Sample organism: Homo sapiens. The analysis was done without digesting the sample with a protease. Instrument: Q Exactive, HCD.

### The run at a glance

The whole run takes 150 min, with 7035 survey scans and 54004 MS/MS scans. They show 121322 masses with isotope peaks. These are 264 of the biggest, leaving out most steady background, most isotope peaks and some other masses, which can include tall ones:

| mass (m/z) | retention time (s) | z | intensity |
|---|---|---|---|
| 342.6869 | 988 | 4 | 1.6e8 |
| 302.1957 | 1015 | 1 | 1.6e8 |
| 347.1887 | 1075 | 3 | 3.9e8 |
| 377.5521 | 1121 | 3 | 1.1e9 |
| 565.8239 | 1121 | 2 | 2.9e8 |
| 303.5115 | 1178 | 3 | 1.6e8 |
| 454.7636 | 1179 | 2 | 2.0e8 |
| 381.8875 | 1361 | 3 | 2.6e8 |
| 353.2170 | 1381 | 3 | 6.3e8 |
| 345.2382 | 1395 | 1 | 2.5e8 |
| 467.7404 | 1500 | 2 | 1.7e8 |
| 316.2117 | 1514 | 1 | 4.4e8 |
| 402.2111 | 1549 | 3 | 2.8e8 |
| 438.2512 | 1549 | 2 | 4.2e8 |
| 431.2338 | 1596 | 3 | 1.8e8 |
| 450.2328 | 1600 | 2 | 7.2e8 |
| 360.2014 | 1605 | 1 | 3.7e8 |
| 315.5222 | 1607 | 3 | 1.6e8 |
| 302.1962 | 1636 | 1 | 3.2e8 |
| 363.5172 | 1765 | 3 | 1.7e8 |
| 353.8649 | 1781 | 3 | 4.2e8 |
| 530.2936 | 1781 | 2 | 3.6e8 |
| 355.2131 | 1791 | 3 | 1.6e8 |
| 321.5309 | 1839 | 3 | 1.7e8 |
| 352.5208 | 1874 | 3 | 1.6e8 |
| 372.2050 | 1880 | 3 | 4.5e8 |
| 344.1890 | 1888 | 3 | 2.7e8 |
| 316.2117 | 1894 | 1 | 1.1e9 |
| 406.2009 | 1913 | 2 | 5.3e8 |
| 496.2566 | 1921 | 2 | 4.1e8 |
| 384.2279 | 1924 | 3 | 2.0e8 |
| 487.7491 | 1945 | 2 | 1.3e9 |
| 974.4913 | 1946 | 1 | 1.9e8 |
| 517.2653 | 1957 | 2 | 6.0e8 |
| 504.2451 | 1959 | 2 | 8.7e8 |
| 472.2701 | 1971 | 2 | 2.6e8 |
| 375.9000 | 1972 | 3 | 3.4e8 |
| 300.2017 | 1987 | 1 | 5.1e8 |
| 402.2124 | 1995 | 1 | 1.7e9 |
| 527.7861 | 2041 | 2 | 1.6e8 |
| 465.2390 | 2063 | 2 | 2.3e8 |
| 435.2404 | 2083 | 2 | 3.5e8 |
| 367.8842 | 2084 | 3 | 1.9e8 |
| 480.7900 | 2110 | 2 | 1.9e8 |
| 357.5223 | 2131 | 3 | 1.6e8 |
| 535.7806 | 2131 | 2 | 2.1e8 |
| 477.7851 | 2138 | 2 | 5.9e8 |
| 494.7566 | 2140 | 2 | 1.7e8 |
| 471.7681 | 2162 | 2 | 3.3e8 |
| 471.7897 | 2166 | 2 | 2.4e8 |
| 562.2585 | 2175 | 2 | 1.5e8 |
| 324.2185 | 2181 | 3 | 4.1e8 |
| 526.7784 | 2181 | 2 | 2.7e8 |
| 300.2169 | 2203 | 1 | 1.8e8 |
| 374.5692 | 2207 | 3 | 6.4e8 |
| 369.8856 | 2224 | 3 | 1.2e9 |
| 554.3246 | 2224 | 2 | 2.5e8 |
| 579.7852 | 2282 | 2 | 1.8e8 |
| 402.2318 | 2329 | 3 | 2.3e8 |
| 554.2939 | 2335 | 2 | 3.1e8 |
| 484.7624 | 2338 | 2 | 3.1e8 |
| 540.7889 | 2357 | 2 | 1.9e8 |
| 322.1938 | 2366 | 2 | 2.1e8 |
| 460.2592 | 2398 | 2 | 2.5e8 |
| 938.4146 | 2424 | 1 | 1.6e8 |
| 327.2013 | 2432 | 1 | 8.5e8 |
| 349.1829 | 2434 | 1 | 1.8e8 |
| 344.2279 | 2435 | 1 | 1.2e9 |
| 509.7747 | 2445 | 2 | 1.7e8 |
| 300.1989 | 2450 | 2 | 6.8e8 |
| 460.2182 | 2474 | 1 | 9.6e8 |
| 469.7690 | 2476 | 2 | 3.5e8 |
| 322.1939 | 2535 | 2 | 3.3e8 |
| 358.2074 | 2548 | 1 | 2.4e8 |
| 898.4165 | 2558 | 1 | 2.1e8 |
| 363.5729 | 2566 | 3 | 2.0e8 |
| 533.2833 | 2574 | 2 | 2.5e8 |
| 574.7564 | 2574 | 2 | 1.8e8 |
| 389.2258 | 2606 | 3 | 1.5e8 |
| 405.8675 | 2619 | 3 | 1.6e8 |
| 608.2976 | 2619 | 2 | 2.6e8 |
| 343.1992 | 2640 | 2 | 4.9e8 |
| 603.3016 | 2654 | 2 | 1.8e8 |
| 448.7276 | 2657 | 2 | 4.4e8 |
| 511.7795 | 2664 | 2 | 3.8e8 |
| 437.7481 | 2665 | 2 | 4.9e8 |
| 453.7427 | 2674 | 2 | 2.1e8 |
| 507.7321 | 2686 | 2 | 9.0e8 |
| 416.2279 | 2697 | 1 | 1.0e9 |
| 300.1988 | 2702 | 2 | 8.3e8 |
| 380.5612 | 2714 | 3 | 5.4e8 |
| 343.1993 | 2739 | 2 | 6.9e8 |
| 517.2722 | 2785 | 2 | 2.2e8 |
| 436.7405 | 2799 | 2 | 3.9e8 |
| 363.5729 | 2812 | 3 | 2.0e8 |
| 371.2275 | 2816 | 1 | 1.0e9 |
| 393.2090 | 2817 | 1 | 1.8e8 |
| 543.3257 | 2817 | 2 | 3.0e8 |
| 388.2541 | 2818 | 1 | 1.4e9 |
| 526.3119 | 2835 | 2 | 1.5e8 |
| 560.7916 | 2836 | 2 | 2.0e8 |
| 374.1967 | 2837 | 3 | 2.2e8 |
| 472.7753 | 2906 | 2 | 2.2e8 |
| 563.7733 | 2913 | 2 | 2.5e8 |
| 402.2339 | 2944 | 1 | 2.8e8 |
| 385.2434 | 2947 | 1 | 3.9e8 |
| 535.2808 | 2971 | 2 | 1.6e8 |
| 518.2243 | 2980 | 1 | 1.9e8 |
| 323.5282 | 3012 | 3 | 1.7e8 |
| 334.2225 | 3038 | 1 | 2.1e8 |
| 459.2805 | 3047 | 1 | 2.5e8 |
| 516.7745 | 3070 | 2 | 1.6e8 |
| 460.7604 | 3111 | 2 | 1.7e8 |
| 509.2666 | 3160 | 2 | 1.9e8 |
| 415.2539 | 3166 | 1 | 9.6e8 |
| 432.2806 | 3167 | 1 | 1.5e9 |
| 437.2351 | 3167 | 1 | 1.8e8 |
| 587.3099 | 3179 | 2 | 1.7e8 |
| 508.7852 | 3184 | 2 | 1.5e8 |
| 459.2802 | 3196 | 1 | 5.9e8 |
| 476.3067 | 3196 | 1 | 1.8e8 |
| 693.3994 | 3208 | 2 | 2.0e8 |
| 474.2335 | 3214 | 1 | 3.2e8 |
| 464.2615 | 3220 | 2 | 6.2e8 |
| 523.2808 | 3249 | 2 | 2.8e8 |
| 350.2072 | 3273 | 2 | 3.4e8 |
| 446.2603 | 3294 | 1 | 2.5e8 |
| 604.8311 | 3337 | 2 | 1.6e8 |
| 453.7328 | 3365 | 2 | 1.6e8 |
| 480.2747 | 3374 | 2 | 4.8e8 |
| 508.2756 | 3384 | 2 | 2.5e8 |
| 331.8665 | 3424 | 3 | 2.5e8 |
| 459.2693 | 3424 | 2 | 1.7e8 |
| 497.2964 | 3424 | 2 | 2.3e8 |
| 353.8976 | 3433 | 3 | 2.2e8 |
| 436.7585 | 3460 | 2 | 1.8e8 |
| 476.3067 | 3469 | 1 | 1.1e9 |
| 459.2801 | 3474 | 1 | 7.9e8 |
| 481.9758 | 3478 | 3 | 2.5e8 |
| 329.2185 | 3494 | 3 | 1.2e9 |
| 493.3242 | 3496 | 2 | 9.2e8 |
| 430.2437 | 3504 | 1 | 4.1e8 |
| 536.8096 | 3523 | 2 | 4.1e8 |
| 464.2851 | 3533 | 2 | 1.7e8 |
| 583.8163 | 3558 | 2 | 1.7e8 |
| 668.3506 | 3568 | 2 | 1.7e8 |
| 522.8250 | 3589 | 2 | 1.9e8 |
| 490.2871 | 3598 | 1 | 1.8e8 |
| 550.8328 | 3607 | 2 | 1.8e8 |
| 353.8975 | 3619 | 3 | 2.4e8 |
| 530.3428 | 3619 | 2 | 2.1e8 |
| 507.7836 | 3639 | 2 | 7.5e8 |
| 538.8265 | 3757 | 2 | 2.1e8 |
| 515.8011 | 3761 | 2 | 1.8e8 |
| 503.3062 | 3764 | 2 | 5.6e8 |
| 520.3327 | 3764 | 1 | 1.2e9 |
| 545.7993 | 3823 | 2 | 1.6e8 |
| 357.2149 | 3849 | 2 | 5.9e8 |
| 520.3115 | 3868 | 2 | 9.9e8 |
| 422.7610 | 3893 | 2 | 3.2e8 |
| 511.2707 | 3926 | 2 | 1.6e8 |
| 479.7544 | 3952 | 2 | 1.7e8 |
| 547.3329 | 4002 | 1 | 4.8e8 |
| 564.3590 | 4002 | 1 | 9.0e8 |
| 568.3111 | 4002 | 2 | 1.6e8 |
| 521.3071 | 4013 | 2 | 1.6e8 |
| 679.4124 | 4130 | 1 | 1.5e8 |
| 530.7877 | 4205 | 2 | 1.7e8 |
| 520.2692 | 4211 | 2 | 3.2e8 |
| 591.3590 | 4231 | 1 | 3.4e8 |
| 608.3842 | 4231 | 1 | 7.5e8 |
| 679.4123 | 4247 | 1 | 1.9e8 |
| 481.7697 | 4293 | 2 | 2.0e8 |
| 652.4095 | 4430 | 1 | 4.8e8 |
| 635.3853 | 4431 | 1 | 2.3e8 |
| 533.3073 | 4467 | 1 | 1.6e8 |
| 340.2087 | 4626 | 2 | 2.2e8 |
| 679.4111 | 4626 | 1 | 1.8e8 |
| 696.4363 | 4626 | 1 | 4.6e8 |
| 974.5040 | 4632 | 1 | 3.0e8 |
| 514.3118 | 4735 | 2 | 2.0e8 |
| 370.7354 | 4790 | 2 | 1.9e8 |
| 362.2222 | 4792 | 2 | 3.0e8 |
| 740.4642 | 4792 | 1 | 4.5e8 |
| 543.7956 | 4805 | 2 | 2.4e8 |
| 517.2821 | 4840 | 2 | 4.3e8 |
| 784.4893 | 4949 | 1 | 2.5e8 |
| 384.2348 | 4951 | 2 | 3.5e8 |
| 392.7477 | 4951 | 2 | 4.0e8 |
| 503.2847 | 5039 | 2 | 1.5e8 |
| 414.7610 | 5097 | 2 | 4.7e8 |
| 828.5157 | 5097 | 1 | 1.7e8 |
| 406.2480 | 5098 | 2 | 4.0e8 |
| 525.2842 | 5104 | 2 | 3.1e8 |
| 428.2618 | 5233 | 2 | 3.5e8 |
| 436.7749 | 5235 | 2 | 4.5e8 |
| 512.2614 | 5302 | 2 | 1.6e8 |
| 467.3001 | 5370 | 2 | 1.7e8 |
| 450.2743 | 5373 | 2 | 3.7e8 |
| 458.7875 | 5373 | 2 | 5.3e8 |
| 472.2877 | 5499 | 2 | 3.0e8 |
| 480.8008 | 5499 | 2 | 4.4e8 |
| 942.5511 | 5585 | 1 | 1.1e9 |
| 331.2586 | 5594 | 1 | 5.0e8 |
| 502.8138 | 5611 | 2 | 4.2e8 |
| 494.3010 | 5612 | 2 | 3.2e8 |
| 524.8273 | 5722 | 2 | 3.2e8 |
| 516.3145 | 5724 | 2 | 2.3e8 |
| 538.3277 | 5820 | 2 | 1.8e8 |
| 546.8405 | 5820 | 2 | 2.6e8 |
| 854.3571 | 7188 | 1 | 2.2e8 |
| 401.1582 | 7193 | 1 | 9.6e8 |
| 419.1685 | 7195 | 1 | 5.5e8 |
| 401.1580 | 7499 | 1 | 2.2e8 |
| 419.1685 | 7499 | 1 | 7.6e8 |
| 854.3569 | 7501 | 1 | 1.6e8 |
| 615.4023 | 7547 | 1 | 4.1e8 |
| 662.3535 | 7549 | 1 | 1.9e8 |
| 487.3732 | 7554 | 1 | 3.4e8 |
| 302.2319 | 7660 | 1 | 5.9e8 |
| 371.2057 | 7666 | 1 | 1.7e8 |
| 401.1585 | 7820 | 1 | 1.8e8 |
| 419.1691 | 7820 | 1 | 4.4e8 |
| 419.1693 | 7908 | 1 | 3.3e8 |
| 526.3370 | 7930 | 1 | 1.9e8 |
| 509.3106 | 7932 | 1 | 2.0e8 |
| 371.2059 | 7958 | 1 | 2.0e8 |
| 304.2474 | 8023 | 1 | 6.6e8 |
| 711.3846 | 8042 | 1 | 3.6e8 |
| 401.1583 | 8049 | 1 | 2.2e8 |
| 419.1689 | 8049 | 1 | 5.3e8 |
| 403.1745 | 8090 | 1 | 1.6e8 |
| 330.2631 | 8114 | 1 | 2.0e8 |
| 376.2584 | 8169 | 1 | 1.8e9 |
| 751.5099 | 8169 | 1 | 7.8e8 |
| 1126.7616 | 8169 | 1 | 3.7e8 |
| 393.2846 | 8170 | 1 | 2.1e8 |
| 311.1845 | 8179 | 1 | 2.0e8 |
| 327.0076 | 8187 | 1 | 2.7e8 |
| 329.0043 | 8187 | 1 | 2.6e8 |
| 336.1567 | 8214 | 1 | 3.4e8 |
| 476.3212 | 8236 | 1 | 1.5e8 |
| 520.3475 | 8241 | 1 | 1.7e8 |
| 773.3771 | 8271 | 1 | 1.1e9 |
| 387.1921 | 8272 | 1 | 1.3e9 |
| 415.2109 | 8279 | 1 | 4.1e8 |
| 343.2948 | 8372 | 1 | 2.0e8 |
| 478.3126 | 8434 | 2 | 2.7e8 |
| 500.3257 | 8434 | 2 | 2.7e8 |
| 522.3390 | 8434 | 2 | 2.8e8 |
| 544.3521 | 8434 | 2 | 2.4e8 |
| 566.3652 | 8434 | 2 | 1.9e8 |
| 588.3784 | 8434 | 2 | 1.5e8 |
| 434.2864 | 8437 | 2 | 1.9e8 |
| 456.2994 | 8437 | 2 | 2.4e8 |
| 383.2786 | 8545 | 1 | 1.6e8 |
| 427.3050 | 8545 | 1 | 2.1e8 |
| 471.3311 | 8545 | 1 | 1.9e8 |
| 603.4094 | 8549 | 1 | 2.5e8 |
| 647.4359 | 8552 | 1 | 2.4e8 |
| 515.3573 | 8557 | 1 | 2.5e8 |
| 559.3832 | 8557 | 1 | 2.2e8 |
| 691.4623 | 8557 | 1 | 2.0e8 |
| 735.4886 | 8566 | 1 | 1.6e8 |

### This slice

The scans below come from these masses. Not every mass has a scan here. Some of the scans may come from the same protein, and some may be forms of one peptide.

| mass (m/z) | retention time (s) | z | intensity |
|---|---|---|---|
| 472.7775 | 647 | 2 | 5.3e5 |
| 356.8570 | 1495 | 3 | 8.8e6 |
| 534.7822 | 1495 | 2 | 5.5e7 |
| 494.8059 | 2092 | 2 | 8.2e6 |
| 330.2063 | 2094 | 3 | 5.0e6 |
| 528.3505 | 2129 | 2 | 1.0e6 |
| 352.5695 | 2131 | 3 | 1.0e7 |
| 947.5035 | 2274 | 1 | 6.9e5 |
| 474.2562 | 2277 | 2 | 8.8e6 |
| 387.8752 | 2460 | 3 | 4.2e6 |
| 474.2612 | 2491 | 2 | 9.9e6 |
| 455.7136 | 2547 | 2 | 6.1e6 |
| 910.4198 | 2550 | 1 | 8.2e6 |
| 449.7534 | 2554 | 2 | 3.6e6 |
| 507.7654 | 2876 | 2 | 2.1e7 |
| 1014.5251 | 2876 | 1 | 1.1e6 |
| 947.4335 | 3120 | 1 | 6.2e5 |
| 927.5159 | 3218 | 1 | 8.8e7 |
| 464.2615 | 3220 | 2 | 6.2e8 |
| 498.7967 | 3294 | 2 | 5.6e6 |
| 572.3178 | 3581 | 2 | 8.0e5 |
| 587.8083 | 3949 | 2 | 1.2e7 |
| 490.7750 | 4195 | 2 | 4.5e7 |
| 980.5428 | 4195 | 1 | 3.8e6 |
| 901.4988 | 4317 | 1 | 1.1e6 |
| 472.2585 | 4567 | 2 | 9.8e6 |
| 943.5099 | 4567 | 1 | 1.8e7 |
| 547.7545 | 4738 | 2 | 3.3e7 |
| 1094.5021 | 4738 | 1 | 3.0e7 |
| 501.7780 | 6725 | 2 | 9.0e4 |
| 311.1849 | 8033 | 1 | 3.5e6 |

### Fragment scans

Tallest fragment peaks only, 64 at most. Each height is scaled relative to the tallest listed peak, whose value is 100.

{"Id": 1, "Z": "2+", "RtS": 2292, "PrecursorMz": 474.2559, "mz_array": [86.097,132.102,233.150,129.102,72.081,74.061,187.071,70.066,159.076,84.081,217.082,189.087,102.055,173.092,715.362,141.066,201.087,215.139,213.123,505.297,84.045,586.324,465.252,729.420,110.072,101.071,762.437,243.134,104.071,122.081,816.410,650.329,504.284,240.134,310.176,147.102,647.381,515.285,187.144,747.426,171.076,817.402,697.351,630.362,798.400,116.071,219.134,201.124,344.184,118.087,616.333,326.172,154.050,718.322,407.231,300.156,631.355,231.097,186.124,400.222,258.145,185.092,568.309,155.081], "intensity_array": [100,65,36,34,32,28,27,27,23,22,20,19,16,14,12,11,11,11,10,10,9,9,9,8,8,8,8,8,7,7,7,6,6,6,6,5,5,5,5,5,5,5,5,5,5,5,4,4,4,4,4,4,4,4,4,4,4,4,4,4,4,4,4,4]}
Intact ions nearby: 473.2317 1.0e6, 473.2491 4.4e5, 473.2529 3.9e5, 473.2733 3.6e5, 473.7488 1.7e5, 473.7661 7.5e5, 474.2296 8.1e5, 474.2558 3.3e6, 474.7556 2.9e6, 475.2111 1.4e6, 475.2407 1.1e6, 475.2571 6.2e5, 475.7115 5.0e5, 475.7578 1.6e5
Match: AEKASVETL (98%)
Source protein: Transcription initiation factor TFIID subunit 8 (TAF8, Q7Z7C8)
Assigned peaks:
86.097: Imm-L/I
132.102: y1
233.150: y2
72.081: Imm-V
74.061: Imm-T
159.076: int(AS)
84.081: Imm-K-NH3
102.055: Imm-E
173.092: a2
715.362: b7
141.066: int(AS-H2O)
201.087: b2
215.139: y2-H2O
84.045: Imm-E-H2O
586.324: b6
465.252: precursor-H2O(2+)
729.420: y7-H2O
816.410: b8
240.134: int(EK-H2O)
747.426: y7
697.351: b7-H2O
798.400: b8-H2O
344.184: y3-H2O
231.097: int(ET)
400.222: b4
258.145: int(EK)
568.309: b6-H2O

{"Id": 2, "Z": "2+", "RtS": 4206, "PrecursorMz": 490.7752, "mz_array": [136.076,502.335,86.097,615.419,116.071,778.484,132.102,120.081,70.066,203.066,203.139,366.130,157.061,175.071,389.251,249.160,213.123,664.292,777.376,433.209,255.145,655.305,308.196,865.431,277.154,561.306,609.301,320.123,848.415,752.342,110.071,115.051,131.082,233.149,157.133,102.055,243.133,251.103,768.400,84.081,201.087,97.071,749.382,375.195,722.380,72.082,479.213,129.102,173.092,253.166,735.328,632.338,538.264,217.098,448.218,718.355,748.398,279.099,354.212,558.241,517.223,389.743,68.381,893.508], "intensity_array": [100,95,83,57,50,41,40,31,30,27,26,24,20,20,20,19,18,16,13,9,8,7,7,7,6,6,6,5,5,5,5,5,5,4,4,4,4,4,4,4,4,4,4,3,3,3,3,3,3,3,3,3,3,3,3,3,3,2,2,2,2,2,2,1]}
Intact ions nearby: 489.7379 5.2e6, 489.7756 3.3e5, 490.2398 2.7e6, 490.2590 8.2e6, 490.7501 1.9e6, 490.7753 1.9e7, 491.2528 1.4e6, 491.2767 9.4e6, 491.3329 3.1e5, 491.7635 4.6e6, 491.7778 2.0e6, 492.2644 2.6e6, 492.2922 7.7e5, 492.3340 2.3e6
Match: SDYIIRTL (99%)
Source protein: Tyrosine-protein phosphatase non-receptor type 22 (PTPN22, Q9Y2R2)
Assigned peaks:
136.076: Imm-Y
502.335: y4
86.097: Imm-L/I
615.419: y5
778.484: y6
132.102: y1
203.066: b2
366.130: b3
175.071: a2
389.251: y3
249.160: int(YI-CO)
277.154: int(YI)
233.149: y2
251.103: int(DY-CO)
479.213: b4
748.398: b6
279.099: int(DY)
389.743: y6(2+)
893.508: y7
Probable co-eluting peptide: SEKGDFIAL (2+), giving y2 203.139, b5 517.223, b6 664.292, b7 777.376, b8 848.415

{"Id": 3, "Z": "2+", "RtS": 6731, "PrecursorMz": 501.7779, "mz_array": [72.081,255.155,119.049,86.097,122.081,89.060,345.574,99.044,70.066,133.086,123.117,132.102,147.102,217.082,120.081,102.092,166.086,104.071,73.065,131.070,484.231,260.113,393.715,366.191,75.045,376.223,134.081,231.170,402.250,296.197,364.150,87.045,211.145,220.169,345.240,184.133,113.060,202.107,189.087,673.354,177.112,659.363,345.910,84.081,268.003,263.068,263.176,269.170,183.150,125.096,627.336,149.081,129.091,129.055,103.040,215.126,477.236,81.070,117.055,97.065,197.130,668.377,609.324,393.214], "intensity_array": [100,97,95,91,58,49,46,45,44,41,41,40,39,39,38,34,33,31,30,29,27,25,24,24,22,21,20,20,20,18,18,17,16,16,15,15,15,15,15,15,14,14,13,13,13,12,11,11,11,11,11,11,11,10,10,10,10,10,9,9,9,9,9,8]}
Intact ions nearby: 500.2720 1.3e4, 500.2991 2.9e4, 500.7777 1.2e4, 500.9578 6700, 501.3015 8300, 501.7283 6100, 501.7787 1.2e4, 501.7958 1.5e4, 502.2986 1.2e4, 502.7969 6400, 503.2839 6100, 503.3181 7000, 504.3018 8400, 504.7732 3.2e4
Match: SELPSLPLF (80%); or something else (20%)
Source protein: Microtubule organization protein AKNA (AKNA, Q7Z591), if the peptide is right
Assigned peaks:
86.097: Imm-L/I
70.066: Imm-P
217.082: b2
120.081: Imm-F
166.086: y1
376.223: y3
189.087: a2
627.336: b6
609.324: b6-H2O

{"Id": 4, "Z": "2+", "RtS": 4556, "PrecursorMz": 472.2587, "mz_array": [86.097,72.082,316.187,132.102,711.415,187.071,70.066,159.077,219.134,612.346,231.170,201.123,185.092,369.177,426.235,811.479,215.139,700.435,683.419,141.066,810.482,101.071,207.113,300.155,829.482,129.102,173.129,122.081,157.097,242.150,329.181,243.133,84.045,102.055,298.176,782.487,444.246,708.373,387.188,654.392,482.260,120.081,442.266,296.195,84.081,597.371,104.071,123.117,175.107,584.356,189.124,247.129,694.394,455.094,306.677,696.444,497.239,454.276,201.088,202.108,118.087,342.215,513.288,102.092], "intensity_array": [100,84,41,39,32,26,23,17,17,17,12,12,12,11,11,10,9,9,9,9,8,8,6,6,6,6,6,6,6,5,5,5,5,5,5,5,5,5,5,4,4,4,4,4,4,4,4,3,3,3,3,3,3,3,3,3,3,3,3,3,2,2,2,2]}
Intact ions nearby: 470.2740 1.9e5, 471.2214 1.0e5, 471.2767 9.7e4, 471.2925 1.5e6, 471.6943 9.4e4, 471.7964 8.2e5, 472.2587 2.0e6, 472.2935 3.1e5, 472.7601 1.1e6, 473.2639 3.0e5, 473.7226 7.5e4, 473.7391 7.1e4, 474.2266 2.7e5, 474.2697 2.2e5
Match: GELSIQPSL (99%)
Source protein: Glycogen synthase kinase-3 alpha (GSK3A, P49840)
Assigned peaks:
86.097: Imm-L/I
316.187: y3
132.102: y1
187.071: b2
70.066: Imm-P
159.077: a2
219.134: y2
201.123: y2-H2O
185.092: int(PS)
369.177: b4-H2O
426.235: y4-H2O
215.139: int(EL-CO)
101.071: Imm-Q
300.155: b3
157.097: int(PS-CO)
242.150: int(IQ)
329.181: int(SIQ)
243.133: int(EL)
84.045: Imm-E-H2O
102.055: Imm-E
298.176: y3-H2O
444.246: y4
387.188: b4
482.260: b5-H2O
442.266: int(LSIQ)

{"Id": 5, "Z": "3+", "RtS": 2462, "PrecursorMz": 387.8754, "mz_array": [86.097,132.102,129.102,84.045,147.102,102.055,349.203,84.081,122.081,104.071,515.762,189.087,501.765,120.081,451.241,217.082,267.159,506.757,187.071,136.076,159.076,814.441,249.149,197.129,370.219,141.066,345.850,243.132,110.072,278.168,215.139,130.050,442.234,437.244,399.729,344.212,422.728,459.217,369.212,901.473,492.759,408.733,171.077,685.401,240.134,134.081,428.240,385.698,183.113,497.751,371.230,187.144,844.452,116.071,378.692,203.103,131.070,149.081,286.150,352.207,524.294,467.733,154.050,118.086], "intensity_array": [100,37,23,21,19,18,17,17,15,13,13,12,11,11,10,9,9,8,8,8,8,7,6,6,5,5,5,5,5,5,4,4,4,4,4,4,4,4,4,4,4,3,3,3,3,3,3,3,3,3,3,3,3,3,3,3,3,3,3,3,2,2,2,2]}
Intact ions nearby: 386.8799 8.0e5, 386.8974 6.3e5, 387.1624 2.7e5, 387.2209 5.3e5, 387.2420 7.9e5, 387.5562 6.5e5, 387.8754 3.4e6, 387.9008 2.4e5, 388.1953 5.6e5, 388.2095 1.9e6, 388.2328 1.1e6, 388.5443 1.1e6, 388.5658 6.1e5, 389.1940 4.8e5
Match: SEKRTLEGEL (80%); or ESKNKEKGEL (5%)
Source protein: Prelamin-A/C (LMNA, P02545), if the peptide is right
Assigned peaks for the leading candidate:
86.097: Imm-L/I
132.102: y1
84.045: Imm-E-H2O
102.055: Imm-E
349.203: b6-H2O(2+)
84.081: Imm-K-NH3
515.762: b9(2+)
189.087: a2
451.241: b8(2+)
217.082: b2
506.757: b9-H2O(2+)
187.071: int(EG)
159.076: int(EG-CO)
197.129: int(TL-H2O)
243.132: y2-H2O
215.139: int(TL)
442.234: b8-H2O(2+)
422.728: b7(2+)
901.473: b8
187.144: int(TL-CO)
844.452: b7

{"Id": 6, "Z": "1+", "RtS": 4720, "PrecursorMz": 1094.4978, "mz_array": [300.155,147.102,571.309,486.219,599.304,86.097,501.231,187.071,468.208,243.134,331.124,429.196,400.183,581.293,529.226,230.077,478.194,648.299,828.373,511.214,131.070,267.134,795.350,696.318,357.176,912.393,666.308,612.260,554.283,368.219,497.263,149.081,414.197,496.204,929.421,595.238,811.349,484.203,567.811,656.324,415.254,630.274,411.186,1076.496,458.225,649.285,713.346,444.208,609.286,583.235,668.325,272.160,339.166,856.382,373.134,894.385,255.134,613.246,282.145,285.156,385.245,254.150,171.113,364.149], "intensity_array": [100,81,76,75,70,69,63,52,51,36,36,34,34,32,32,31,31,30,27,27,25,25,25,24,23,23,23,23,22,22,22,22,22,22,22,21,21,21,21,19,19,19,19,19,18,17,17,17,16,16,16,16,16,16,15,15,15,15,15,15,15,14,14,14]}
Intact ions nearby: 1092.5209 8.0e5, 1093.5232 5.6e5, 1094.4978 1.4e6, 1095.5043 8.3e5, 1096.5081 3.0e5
Match: GEIEGLNDTF (99%)
Source protein: Acidic leucine-rich nuclear phosphoprotein 32 family member E (ANP32E, Q9BTT0)
Assigned peaks:
300.155: b3
571.309: a6
486.219: b5
599.304: b6
86.097: Imm-L/I
187.071: b2
468.208: b5-H2O
243.134: int(EI)
331.124: int(NDT)
429.196: b4
400.183: int(GLND)
581.293: b6-H2O
230.077: int(ND)
478.194: y4-H2O
648.299: y6-H2O
828.373: b8
267.134: y2
795.350: y7
696.318: b7-NH3
912.393: b9-NH3
666.308: y6
414.197: int(EGLN)
496.204: y4
929.421: b9
811.349: b8-NH3
1076.496: precursor-H2O
458.225: a5
649.285: y6-NH3
713.346: b7
444.208: int(LNDT)
609.286: y5
272.160: a3
285.156: int(GLN)
171.113: int(GL)
364.149: y3-H2O

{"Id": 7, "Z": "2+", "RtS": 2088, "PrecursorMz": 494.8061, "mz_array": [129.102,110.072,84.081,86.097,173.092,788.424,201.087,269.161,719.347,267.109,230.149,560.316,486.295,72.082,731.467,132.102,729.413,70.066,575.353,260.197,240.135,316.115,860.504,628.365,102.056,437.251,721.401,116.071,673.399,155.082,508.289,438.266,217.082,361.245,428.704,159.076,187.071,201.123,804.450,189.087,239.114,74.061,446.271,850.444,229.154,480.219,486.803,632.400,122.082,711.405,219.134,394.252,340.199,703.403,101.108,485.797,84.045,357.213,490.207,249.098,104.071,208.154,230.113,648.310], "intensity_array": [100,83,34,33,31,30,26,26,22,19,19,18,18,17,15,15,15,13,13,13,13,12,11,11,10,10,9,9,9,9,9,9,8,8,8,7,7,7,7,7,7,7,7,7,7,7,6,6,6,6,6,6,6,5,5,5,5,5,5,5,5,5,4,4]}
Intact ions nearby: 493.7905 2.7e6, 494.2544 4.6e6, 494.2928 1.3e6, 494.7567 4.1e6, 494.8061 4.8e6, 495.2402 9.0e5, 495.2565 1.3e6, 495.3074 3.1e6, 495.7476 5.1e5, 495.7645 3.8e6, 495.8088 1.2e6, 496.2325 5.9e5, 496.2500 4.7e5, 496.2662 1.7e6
Match: KEVATVTKL (99%)
Source protein: DNA-directed RNA polymerase III subunit RPC5 (POLR3E, Q9NVU0)
Assigned peaks:
84.081: Imm-K-NH3
86.097: Imm-L/I
230.149: a2
486.295: precursor-NH3(2+)
72.082: Imm-V
731.467: y7
132.102: y1
729.413: b7
260.197: y2
240.135: b2-H2O
860.504: y8
628.365: b6
102.056: Imm-E
361.245: y3
74.061: Imm-T
632.400: y6
711.405: b7-H2O
101.108: a1
485.797: precursor-H2O(2+)
84.045: Imm-E-H2O
357.213: b3

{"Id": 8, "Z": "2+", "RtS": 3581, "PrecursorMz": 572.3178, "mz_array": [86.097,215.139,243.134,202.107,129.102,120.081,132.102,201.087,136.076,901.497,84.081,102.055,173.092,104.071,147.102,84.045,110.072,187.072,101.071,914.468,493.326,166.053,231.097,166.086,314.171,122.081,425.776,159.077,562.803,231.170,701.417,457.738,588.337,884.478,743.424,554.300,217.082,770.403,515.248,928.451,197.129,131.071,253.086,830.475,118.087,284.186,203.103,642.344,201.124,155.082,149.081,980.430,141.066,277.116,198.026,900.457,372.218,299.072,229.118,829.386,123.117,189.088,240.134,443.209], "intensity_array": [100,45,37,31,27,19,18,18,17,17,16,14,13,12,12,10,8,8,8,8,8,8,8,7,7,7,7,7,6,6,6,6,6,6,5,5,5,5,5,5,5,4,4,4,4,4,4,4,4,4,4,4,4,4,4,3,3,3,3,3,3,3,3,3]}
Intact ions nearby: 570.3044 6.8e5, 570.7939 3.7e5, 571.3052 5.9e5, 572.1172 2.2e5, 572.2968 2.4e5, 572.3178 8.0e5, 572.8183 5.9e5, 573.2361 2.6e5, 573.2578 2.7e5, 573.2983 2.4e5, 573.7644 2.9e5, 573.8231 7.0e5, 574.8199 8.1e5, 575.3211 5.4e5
Match: LEAEIKEAQL (99%)
Source protein: Kinesin-like protein KIF14 (KIF14, Q15058)
Assigned peaks:
86.097: Imm-L/I
215.139: a2
243.134: b2
132.102: y1
901.497: y8
84.081: Imm-K-NH3
102.055: Imm-E
84.045: Imm-E-H2O
101.071: Imm-Q
314.171: b3
701.417: y6
588.337: y5
884.478: b8
443.209: b4

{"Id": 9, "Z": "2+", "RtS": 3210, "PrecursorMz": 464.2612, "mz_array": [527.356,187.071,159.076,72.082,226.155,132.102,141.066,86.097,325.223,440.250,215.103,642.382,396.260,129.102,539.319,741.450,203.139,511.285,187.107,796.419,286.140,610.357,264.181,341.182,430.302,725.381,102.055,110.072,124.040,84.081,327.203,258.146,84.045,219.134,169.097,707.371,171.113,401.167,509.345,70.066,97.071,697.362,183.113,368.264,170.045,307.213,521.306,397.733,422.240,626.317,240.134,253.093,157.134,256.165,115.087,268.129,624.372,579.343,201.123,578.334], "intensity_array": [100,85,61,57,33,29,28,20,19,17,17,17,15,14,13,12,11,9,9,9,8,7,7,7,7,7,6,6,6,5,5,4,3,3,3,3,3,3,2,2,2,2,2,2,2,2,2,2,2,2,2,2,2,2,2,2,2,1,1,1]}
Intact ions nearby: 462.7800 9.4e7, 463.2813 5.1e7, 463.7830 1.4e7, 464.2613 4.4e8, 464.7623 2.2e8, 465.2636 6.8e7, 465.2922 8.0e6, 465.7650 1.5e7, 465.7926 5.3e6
Match: GEVDPKVAL (99%)
Source protein: NADH dehydrogenase [ubiquinone] 1 beta subcomplex subunit 7 (NDUFB7, P17568)
Assigned peaks:
527.356: y5
187.071: b2
159.076: a2
72.082: Imm-V
226.155: int(PK)
132.102: y1
86.097: Imm-L/I
325.223: int(PKV)
440.250: int(VDPK)
215.103: int(VD)
642.382: y6
396.260: int(PKVA)
741.450: y7
203.139: y2
187.107: int(VD-CO)
796.419: b8
286.140: b3
264.181: y5(2+)
341.182: int(DPK)
430.302: y4
725.381: b7
102.055: Imm-E
84.081: Imm-K-NH3
258.146: a3
84.045: Imm-E-H2O
707.371: b7-H2O
171.113: int(VA)
401.167: b4
70.066: Imm-P
626.317: b6
268.129: b3-H2O
624.372: y6-H2O

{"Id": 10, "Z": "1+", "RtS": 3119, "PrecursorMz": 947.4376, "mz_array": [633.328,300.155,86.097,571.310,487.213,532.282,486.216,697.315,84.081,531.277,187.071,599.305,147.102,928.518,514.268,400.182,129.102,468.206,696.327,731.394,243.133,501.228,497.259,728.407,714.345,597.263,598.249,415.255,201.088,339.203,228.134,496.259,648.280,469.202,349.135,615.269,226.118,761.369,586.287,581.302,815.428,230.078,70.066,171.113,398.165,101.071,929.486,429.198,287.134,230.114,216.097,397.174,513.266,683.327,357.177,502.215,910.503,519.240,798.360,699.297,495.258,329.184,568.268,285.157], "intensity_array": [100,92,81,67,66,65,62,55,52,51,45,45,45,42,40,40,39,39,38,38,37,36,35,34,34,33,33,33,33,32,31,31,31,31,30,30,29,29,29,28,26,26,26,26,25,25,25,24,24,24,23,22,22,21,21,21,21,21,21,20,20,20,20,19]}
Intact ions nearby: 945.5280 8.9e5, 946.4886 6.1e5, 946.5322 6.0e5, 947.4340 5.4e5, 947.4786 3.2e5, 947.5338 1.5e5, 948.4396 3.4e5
Relative to scan 6, the neutral mass is about 147.06 Da lighter. Recurring here: that scan's b2, b3, b4, b5 and b6. Moved by the same mass: scan 6's y4 to 349.135 (y3 here), y6 to 519.240 (y5 here), y7 to 648.280 (y6 here).
Match: GEIEGLNDT (90%)
Source protein: Acidic leucine-rich nuclear phosphoprotein 32 family member E (ANP32E, Q9BTT0)
Assigned peaks:
300.155: b3
86.097: Imm-L/I
571.310: a6
486.216: b5
187.071: b2
599.305: b6
400.182: int(GLND)
468.206: b5-H2O
501.228: y5-H2O
648.280: y6
349.135: y3
761.369: y7
429.198: b4
502.215: y5-NH3
519.240: y5
285.157: int(GLN)

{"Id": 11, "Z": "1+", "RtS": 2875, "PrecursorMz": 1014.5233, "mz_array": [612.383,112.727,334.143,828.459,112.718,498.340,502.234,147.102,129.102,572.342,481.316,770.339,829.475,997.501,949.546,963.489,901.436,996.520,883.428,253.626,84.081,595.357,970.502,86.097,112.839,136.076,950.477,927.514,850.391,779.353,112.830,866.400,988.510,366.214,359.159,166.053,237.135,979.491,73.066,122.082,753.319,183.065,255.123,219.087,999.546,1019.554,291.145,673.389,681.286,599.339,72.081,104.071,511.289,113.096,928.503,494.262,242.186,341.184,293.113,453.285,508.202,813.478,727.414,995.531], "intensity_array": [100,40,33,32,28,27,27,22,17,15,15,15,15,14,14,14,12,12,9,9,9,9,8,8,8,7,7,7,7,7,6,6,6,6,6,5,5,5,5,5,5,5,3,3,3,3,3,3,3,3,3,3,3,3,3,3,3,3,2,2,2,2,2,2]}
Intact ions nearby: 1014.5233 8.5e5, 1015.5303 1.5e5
Match: GETDNPRLL (99%)
Source protein: Proto-oncogene c-Rel (REL, Q04864)
Assigned peaks:
612.383: y5
828.459: y7
498.340: y4
481.316: y4-NH3
770.339: b7
997.501: precursor-NH3
996.520: precursor-H2O
883.428: b8
595.357: y5-NH3
86.097: Imm-L/I
866.400: b8-NH3
753.319: b7-NH3
727.414: y6

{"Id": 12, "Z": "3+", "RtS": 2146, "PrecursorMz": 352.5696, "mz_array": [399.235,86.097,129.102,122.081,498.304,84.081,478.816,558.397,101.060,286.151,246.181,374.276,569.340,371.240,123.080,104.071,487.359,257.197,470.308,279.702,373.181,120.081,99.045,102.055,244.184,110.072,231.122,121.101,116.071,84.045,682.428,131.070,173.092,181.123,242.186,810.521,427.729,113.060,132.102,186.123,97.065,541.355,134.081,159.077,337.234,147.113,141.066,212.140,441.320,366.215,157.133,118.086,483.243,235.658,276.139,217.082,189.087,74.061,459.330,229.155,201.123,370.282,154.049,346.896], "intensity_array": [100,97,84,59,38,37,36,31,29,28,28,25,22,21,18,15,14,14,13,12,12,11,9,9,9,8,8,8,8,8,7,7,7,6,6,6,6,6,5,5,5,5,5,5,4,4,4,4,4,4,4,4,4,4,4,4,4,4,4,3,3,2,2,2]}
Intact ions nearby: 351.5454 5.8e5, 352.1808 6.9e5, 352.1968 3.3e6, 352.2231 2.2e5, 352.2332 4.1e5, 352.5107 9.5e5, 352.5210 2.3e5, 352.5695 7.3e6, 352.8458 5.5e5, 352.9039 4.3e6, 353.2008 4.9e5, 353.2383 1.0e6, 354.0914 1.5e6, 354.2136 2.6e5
Match: RELVAIKKV (99%)
Source protein: Glycogen synthase kinase-3 alpha (GSK3A, P49840)
Assigned peaks:
399.235: b3
86.097: Imm-L/I
498.304: b4
84.081: Imm-K-NH3
558.397: y5
286.151: b2
246.181: y2
374.276: y3
569.340: b5
371.240: a3
487.359: y4
257.197: int(KK)
470.308: a4
279.702: y5(2+)
102.055: Imm-E
244.184: y4(2+)
84.045: Imm-E-H2O
682.428: b6
242.186: int(IK)
810.521: b7
441.320: int(AIKK)
118.086: y1
229.155: y2-NH3
370.282: int(IKK)
346.896: precursor-NH3(3+)

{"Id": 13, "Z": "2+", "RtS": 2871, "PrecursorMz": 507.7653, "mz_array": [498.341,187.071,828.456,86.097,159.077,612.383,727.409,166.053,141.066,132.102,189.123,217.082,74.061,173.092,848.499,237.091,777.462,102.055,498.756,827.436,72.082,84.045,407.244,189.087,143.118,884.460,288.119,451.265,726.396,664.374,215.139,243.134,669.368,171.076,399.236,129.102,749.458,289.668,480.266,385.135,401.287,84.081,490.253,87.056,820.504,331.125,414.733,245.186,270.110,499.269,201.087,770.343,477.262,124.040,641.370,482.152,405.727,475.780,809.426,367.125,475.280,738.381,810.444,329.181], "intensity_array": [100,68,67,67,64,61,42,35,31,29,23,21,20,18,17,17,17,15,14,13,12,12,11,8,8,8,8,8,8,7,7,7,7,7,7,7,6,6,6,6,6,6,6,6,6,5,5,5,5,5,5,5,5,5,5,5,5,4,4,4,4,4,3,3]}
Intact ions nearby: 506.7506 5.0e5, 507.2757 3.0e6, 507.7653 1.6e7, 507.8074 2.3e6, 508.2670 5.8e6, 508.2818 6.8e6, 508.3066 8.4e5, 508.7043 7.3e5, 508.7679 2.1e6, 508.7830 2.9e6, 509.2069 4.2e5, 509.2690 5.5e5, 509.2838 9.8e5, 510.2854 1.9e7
The same neutral mass as scan 11, in a different charge state and at about the same time. Shared peaks include scan 11's b7, y4, y5, y6 and y7.
Match: GETDNPRLL (99%)
Source protein: Proto-oncogene c-Rel (REL, Q04864)
Assigned peaks:
498.341: y4
187.071: b2
828.456: y7
86.097: Imm-L/I
159.077: a2
612.383: y5
727.409: y6
132.102: y1
217.082: int(TD)
74.061: Imm-T
102.055: Imm-E
498.756: precursor-H2O(2+)
84.045: Imm-E-H2O
189.087: int(TD-CO)
288.119: b3
385.135: b4-H2O
401.287: y3
87.056: Imm-N
331.125: int(TDN)
414.733: y7(2+)
245.186: y2
270.110: b3-H2O
770.343: b7
405.727: y7-H2O(2+)
810.444: y7-H2O

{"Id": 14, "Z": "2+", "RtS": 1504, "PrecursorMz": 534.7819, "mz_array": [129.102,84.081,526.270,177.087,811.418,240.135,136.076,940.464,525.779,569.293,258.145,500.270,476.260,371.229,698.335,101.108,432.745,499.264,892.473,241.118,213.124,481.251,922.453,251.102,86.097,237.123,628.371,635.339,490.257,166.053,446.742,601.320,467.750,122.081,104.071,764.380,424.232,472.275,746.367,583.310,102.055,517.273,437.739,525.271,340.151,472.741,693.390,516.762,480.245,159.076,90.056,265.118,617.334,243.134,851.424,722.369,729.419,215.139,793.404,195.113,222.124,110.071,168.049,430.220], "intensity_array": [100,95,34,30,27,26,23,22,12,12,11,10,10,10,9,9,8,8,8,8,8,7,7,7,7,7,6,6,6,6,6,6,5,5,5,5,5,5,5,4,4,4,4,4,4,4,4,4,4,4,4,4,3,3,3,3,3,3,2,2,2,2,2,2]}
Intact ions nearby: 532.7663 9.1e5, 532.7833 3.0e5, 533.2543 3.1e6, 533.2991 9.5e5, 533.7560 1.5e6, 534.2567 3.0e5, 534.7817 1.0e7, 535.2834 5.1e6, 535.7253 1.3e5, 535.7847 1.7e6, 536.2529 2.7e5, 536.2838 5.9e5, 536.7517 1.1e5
Match: KELEKTYSA (99%)
Source protein: Prelamin-A/C (LMNA, P02545)
Assigned peaks:
84.081: Imm-K-NH3
526.270: precursor-NH3(2+)
177.087: y2
811.418: y7
240.135: b2-H2O
136.076: Imm-Y
940.464: y8
525.779: precursor-H2O(2+)
569.293: y5
258.145: b2
500.270: b4
371.229: b3
698.335: y6
101.108: a1
892.473: b7
241.118: b2-NH3
481.251: b8-H2O(2+)
922.453: y8-H2O
251.102: int(YS)
86.097: Imm-L/I
237.123: int(TY-CO)
628.371: b5
490.257: b8(2+)
446.742: b7(2+)
472.275: a4
102.055: Imm-E
437.739: b7-H2O(2+)
340.151: y3
480.245: int(KTYS)
159.076: y2-H2O
90.056: y1
265.118: int(TY)
243.134: int(EL)
729.419: b6
215.139: int(EL-CO)
793.404: y7-H2O

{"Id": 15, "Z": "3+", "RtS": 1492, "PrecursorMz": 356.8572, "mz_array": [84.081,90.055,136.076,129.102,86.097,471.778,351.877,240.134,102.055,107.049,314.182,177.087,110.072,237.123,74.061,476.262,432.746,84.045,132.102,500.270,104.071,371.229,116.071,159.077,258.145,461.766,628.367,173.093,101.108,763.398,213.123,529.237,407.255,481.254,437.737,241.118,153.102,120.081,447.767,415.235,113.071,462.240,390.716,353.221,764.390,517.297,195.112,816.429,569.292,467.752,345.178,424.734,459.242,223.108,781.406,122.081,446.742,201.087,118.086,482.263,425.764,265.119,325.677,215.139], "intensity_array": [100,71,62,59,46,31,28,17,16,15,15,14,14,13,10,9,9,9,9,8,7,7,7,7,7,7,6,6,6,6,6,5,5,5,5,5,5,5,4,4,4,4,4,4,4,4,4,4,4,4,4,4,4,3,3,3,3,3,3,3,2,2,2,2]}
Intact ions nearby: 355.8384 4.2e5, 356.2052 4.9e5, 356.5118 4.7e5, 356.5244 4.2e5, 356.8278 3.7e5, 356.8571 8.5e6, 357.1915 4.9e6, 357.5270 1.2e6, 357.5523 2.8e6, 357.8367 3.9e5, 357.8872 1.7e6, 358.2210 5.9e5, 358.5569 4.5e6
The same neutral mass as scan 14, in a different charge state and at about the same time. Recurring here: that scan's b2, b3, b4, b5, b7(2+), y1, y2 and y5.
Match: KELEKTYSA (99%)
Source protein: Prelamin-A/C (LMNA, P02545)
Assigned peaks:
84.081: Imm-K-NH3
90.055: y1
136.076: Imm-Y
86.097: Imm-L/I
240.134: b2-H2O
102.055: Imm-E
177.087: y2
74.061: Imm-T
84.045: Imm-E-H2O
500.270: b4
371.229: b3
159.077: y2-H2O
258.145: b2
628.367: b5
101.108: a1
481.254: b8-H2O(2+)
437.737: b7-H2O(2+)
241.118: b2-NH3
353.221: b3-H2O
569.292: y5
446.742: b7(2+)
482.263: b4-H2O

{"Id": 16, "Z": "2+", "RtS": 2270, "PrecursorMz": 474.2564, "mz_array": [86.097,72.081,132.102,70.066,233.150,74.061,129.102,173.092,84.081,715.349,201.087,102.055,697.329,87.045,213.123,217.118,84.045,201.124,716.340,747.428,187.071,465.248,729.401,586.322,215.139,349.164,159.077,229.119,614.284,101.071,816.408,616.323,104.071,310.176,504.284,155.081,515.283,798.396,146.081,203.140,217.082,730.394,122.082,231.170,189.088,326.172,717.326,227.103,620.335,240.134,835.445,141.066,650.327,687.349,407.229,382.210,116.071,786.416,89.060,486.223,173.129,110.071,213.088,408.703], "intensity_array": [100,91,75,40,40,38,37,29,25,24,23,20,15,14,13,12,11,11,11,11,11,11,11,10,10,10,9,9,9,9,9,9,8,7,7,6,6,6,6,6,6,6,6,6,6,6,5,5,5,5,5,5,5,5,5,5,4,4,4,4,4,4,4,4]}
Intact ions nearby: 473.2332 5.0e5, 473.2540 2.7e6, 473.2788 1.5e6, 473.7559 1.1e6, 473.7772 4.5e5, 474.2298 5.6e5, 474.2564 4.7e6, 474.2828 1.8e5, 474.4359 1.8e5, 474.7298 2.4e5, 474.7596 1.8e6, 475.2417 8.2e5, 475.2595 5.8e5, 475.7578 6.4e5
The same precursor as scan 1 and at about the same time. Shared peaks include that scan's b2, b6, b7, b8, y1, y2 and y7.
Match: AEKASVETL (90%)
Source protein: Transcription initiation factor TFIID subunit 8 (TAF8, Q7Z7C8)
Assigned peaks:
86.097: Imm-L/I
72.081: Imm-V
132.102: y1
233.150: y2
74.061: Imm-T
173.092: a2
84.081: Imm-K-NH3
715.349: b7
201.087: b2
102.055: Imm-E
84.045: Imm-E-H2O
201.124: int(VE-CO)
747.428: y7
465.248: precursor-H2O(2+)
729.401: y7-H2O
586.322: b6
215.139: y2-H2O
159.077: int(AS)
229.119: int(VE)
816.408: b8
798.396: b8-H2O
730.394: y7-NH3
141.066: int(AS-H2O)
382.210: b4-H2O
408.703: b8(2+)

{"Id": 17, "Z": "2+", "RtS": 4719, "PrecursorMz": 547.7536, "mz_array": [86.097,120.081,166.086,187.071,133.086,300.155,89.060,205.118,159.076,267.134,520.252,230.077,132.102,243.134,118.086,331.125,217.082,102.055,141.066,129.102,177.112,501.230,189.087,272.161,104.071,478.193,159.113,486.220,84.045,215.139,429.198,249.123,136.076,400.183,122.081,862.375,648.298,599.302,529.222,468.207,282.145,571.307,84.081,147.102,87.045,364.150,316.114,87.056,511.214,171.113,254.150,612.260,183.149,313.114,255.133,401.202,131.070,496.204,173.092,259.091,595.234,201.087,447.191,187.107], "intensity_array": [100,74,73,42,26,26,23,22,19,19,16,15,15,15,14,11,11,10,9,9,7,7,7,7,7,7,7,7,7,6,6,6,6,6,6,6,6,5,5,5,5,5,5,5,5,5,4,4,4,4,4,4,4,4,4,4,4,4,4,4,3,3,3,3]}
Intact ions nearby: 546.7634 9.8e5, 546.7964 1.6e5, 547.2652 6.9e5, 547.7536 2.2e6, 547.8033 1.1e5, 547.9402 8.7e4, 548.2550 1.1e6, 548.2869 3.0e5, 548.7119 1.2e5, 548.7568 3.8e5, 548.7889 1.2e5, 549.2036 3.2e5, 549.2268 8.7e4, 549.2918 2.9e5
The same neutral mass as scan 6, at another charge and at about the same time. The peaks in common include scan 6's b2, b3, b4, b5, b6, y2 and y4.
Match: GEIEGLNDTF (99%)
Source protein: Acidic leucine-rich nuclear phosphoprotein 32 family member E (ANP32E, Q9BTT0)
Assigned peaks:
86.097: Imm-L/I
120.081: Imm-F
166.086: y1
187.071: b2
300.155: b3
159.076: a2
267.134: y2
230.077: int(ND)
243.134: int(EI)
331.125: int(NDT)
217.082: int(DT)
102.055: Imm-E
189.087: int(DT-CO)
272.161: a3
478.193: y4-H2O
486.220: b5
84.045: Imm-E-H2O
215.139: int(EI-CO)
429.198: b4
249.123: y2-H2O
400.183: int(GLND)
648.298: y6-H2O
599.302: b6
468.207: b5-H2O
282.145: b3-H2O
571.307: a6
364.150: y3-H2O
87.056: Imm-N
171.113: int(GL)
313.114: int(NDT-H2O)
401.202: a4
496.204: y4

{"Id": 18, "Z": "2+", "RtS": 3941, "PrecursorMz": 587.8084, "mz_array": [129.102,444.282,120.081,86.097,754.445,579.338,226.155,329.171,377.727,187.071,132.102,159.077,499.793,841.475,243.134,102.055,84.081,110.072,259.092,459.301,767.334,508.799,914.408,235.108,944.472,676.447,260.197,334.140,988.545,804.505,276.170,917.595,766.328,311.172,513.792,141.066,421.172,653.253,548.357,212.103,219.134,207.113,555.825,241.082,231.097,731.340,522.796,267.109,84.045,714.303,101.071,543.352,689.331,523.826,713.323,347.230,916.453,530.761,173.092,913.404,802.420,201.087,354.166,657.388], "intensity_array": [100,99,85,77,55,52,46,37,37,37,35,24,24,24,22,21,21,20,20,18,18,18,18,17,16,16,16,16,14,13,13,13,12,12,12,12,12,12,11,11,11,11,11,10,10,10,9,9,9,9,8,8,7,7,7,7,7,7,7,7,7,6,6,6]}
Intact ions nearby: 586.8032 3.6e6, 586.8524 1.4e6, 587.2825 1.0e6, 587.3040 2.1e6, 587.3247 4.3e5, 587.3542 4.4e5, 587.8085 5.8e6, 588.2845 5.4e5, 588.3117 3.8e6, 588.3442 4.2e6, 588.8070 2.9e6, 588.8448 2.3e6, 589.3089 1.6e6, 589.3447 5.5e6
Match: GEFSPNVPKSL (99%)
Source protein: Tyrosine-protein phosphatase non-receptor type 22 (PTPN22, Q9Y2R2)
Assigned peaks:
444.282: y4
120.081: Imm-F
86.097: Imm-L/I
754.445: y7
226.155: int(PK)
377.727: y7(2+)
187.071: b2
132.102: y1
159.077: a2
841.475: y8
102.055: Imm-E
84.081: Imm-K-NH3
235.108: int(FS)
334.140: b3
988.545: y9
311.172: int(PNV)
421.172: b4
212.103: int(PN)
219.134: y2
207.113: int(FS-CO)
731.340: b7
84.045: Imm-E-H2O
714.303: b7-NH3
543.352: y5
713.323: b7-H2O
347.230: y3
657.388: y6
Probable co-eluting peptide: EELQKRFIL (2+), giving b2 259.092, y4 548.357, y5 676.447, y6 804.505, y7 917.595

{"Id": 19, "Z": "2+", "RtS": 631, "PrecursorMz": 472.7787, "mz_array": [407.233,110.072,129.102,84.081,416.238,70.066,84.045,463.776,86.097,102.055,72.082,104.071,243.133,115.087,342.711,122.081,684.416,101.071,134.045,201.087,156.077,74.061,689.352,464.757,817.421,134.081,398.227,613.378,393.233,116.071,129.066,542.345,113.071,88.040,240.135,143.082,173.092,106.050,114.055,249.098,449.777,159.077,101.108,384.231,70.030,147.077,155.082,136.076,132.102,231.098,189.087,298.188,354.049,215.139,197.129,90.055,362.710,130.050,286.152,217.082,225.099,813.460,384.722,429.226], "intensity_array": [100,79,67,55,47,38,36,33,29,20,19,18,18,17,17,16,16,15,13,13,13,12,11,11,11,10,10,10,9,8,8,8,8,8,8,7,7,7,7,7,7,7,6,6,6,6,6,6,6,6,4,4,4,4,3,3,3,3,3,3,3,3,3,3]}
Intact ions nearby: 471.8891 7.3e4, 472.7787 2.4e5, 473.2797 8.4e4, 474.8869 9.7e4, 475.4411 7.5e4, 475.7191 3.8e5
Match: REKKAAEL (80%); or something else (20%)
Source protein: NADH dehydrogenase [ubiquinone] 1 beta subcomplex subunit 7 (NDUFB7, P17568), if the peptide is right
Assigned peaks:
407.233: b7(2+)
84.081: Imm-K-NH3
84.045: Imm-E-H2O
463.776: precursor-H2O(2+)
86.097: Imm-L/I
102.055: Imm-E
243.133: y2-H2O
342.711: b6(2+)
684.416: b6
398.227: b7-H2O(2+)
613.378: b5
542.345: b4
101.108: Imm-K
132.102: y1
298.188: b5-H2O(2+)
286.152: b2
813.460: b7

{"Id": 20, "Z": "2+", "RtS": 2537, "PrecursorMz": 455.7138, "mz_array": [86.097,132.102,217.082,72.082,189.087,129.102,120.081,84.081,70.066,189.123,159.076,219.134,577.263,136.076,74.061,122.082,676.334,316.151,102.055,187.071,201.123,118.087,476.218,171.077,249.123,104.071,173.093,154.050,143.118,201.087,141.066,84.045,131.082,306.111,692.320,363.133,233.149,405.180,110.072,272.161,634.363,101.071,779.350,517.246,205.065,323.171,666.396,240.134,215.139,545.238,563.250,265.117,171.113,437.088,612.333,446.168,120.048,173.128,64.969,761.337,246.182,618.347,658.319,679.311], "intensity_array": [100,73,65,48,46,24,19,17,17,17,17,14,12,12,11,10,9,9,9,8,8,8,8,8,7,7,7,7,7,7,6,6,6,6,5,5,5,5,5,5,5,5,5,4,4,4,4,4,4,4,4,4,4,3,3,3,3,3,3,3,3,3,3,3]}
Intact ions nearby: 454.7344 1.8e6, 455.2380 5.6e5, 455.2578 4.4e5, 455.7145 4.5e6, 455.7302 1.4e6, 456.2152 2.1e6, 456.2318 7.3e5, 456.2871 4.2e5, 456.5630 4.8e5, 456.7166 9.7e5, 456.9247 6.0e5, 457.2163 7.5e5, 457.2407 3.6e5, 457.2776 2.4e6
Match: SEVTGM[Oxidation]GTL (98%)
Source protein: Poly(rC)-binding protein 3 (PCBP3, P57721)
Assigned peaks:
86.097: Imm-L/I
132.102: y1
217.082: b2
72.082: Imm-V
189.087: a2
159.076: int(TG)
577.263: y6-H2O
74.061: Imm-T
676.334: y7-H2O
316.151: b3
102.055: Imm-E
201.123: int(VT)
476.218: y5-H2O
141.066: int(TG-H2O)
84.045: Imm-E-H2O
131.082: int(TG-CO)
306.111: int(TGM[Oxidation])
363.133: int(TGM[Oxidation]G)
233.149: y2
405.180: int(VTGM[Oxidation])
272.161: y3-H2O
205.065: int(GM[Oxidation])
215.139: y2-H2O
173.128: int(VT-CO)

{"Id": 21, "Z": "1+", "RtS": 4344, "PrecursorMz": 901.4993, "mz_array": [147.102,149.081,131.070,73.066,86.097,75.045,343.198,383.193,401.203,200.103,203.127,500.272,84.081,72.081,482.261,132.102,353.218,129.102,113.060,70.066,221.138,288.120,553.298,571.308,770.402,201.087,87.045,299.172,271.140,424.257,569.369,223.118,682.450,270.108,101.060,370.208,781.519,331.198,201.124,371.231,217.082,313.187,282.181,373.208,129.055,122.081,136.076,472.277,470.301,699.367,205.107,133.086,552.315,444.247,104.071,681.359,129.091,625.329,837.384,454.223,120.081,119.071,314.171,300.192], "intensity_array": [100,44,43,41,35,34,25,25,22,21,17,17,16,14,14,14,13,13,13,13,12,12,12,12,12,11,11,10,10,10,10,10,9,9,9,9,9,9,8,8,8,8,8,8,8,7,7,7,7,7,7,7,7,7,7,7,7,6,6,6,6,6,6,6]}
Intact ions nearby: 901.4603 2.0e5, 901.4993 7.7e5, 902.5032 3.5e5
Match: AESIVAQAL (99%)
Source protein: Capping protein, Arp2/3 and myosin-I linker protein 2 (CARMIL2, Q6F5E8)
Assigned peaks:
86.097: Imm-L/I
383.193: b4-H2O
401.203: b4
500.272: b5
72.081: Imm-V
482.261: b5-H2O
132.102: y1
288.120: b3
553.298: b6-H2O
571.308: b6
770.402: b8
201.087: b2
299.172: int(VAQ)
271.140: int(AQA)
370.208: int(VAQA)
331.198: y3
371.231: int(SIVA)
313.187: y3-H2O
282.181: int(SIV-H2O)
373.208: a4
472.277: a5
699.367: b7
681.359: b7-H2O
300.192: int(SIV)

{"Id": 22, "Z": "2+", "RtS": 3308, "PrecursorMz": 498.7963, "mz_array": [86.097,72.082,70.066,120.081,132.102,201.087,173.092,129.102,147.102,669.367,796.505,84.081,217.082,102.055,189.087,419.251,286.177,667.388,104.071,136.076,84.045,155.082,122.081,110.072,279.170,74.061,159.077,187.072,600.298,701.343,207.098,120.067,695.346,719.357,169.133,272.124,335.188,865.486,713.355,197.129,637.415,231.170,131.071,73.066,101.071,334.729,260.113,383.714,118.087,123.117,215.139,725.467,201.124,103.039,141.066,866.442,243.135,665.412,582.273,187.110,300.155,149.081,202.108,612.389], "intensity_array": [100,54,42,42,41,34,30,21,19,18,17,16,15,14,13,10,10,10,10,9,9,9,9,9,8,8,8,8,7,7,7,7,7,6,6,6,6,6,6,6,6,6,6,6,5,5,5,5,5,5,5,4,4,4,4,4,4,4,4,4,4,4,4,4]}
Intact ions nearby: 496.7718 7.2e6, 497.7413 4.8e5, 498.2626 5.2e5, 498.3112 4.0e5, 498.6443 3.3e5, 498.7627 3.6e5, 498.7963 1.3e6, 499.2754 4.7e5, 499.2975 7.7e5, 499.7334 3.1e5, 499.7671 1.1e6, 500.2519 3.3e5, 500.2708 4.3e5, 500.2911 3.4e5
Match: AEALRQPVL (99%)
Source protein: Unhealthy ribosome biogenesis protein 2 homolog (URB2, Q14146)
Assigned peaks:
86.097: Imm-L/I
72.082: Imm-V
70.066: Imm-P
132.102: y1
201.087: b2
173.092: a2
669.367: b6
796.505: y7
102.055: Imm-E
84.045: Imm-E-H2O
169.133: int(PV-CO)
272.124: b3
335.188: b6(2+)
865.486: b8
197.129: int(PV)
231.170: y2
101.071: Imm-Q
383.714: b7(2+)
725.467: y6
612.389: y5

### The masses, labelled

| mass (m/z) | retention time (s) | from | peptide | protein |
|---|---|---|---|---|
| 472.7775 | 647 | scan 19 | REKKAAEL (uncertain) | NDUFB7, if the peptide is right |
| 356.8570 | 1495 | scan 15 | KELEKTYSA | LMNA |
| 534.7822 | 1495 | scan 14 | KELEKTYSA | LMNA |
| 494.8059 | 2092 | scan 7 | KEVATVTKL | POLR3E |
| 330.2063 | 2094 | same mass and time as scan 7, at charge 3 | KEVATVTKL | POLR3E |
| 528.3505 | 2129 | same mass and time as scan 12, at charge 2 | RELVAIKKV | GSK3A |
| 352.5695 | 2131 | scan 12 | RELVAIKKV | GSK3A |
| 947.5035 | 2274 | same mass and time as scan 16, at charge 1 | AEKASVETL | TAF8 |
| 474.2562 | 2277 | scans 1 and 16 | AEKASVETL | TAF8 |
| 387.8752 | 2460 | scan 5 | SEKRTLEGEL (uncertain) | LMNA, if the peptide is right |
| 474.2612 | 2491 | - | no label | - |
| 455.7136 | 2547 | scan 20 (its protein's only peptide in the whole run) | SEVTGM[Oxidation]GTL | PCBP3 (rests on one peptide) |
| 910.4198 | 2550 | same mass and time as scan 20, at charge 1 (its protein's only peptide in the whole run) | SEVTGM[Oxidation]GTL | PCBP3 (rests on one peptide) |
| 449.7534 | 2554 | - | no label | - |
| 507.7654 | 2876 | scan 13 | GETDNPRLL | REL |
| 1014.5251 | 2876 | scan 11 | GETDNPRLL | REL |
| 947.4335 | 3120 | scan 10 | GEIEGLNDT | ANP32E |
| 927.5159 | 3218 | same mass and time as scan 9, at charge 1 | GEVDPKVAL | NDUFB7 |
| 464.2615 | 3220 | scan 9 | GEVDPKVAL | NDUFB7 |
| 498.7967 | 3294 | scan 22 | AEALRQPVL | URB2 |
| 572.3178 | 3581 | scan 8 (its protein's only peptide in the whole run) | LEAEIKEAQL | KIF14 (rests on one peptide) |
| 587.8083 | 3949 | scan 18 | GEFSPNVPKSL | PTPN22 |
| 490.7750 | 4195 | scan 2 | SDYIIRTL | PTPN22 |
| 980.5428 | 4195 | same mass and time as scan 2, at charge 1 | SDYIIRTL | PTPN22 |
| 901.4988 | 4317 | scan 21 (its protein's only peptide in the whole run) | AESIVAQAL | CARMIL2 (rests on one peptide) |
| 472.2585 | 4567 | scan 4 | GELSIQPSL | GSK3A |
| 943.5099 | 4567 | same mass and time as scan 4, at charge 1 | GELSIQPSL | GSK3A |
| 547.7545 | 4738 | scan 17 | GEIEGLNDTF | ANP32E |
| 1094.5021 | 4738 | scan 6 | GEIEGLNDTF | ANP32E |
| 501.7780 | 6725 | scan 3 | SELPSLPLF (uncertain) | AKNA, if the peptide is right |
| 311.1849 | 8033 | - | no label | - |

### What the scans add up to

- Scans 2 and 18: 2 peptides of Tyrosine-protein phosphatase non-receptor type 22 (PTPN22, Q9Y2R2). These scans cover residues 167-174 and 632-642 of its 807 residues.
- Scans 4 and 12: 2 peptides of Glycogen synthase kinase-3 alpha (GSK3A, P49840). These scans cover residues 142-150 and 428-436 of its 483 residues.
- Scans 6, 10 and 17: 2 peptides of Acidic leucine-rich nuclear phosphoprotein 32 family member E (ANP32E, Q9BTT0). These scans cover residues 32-41 of its 268 residues.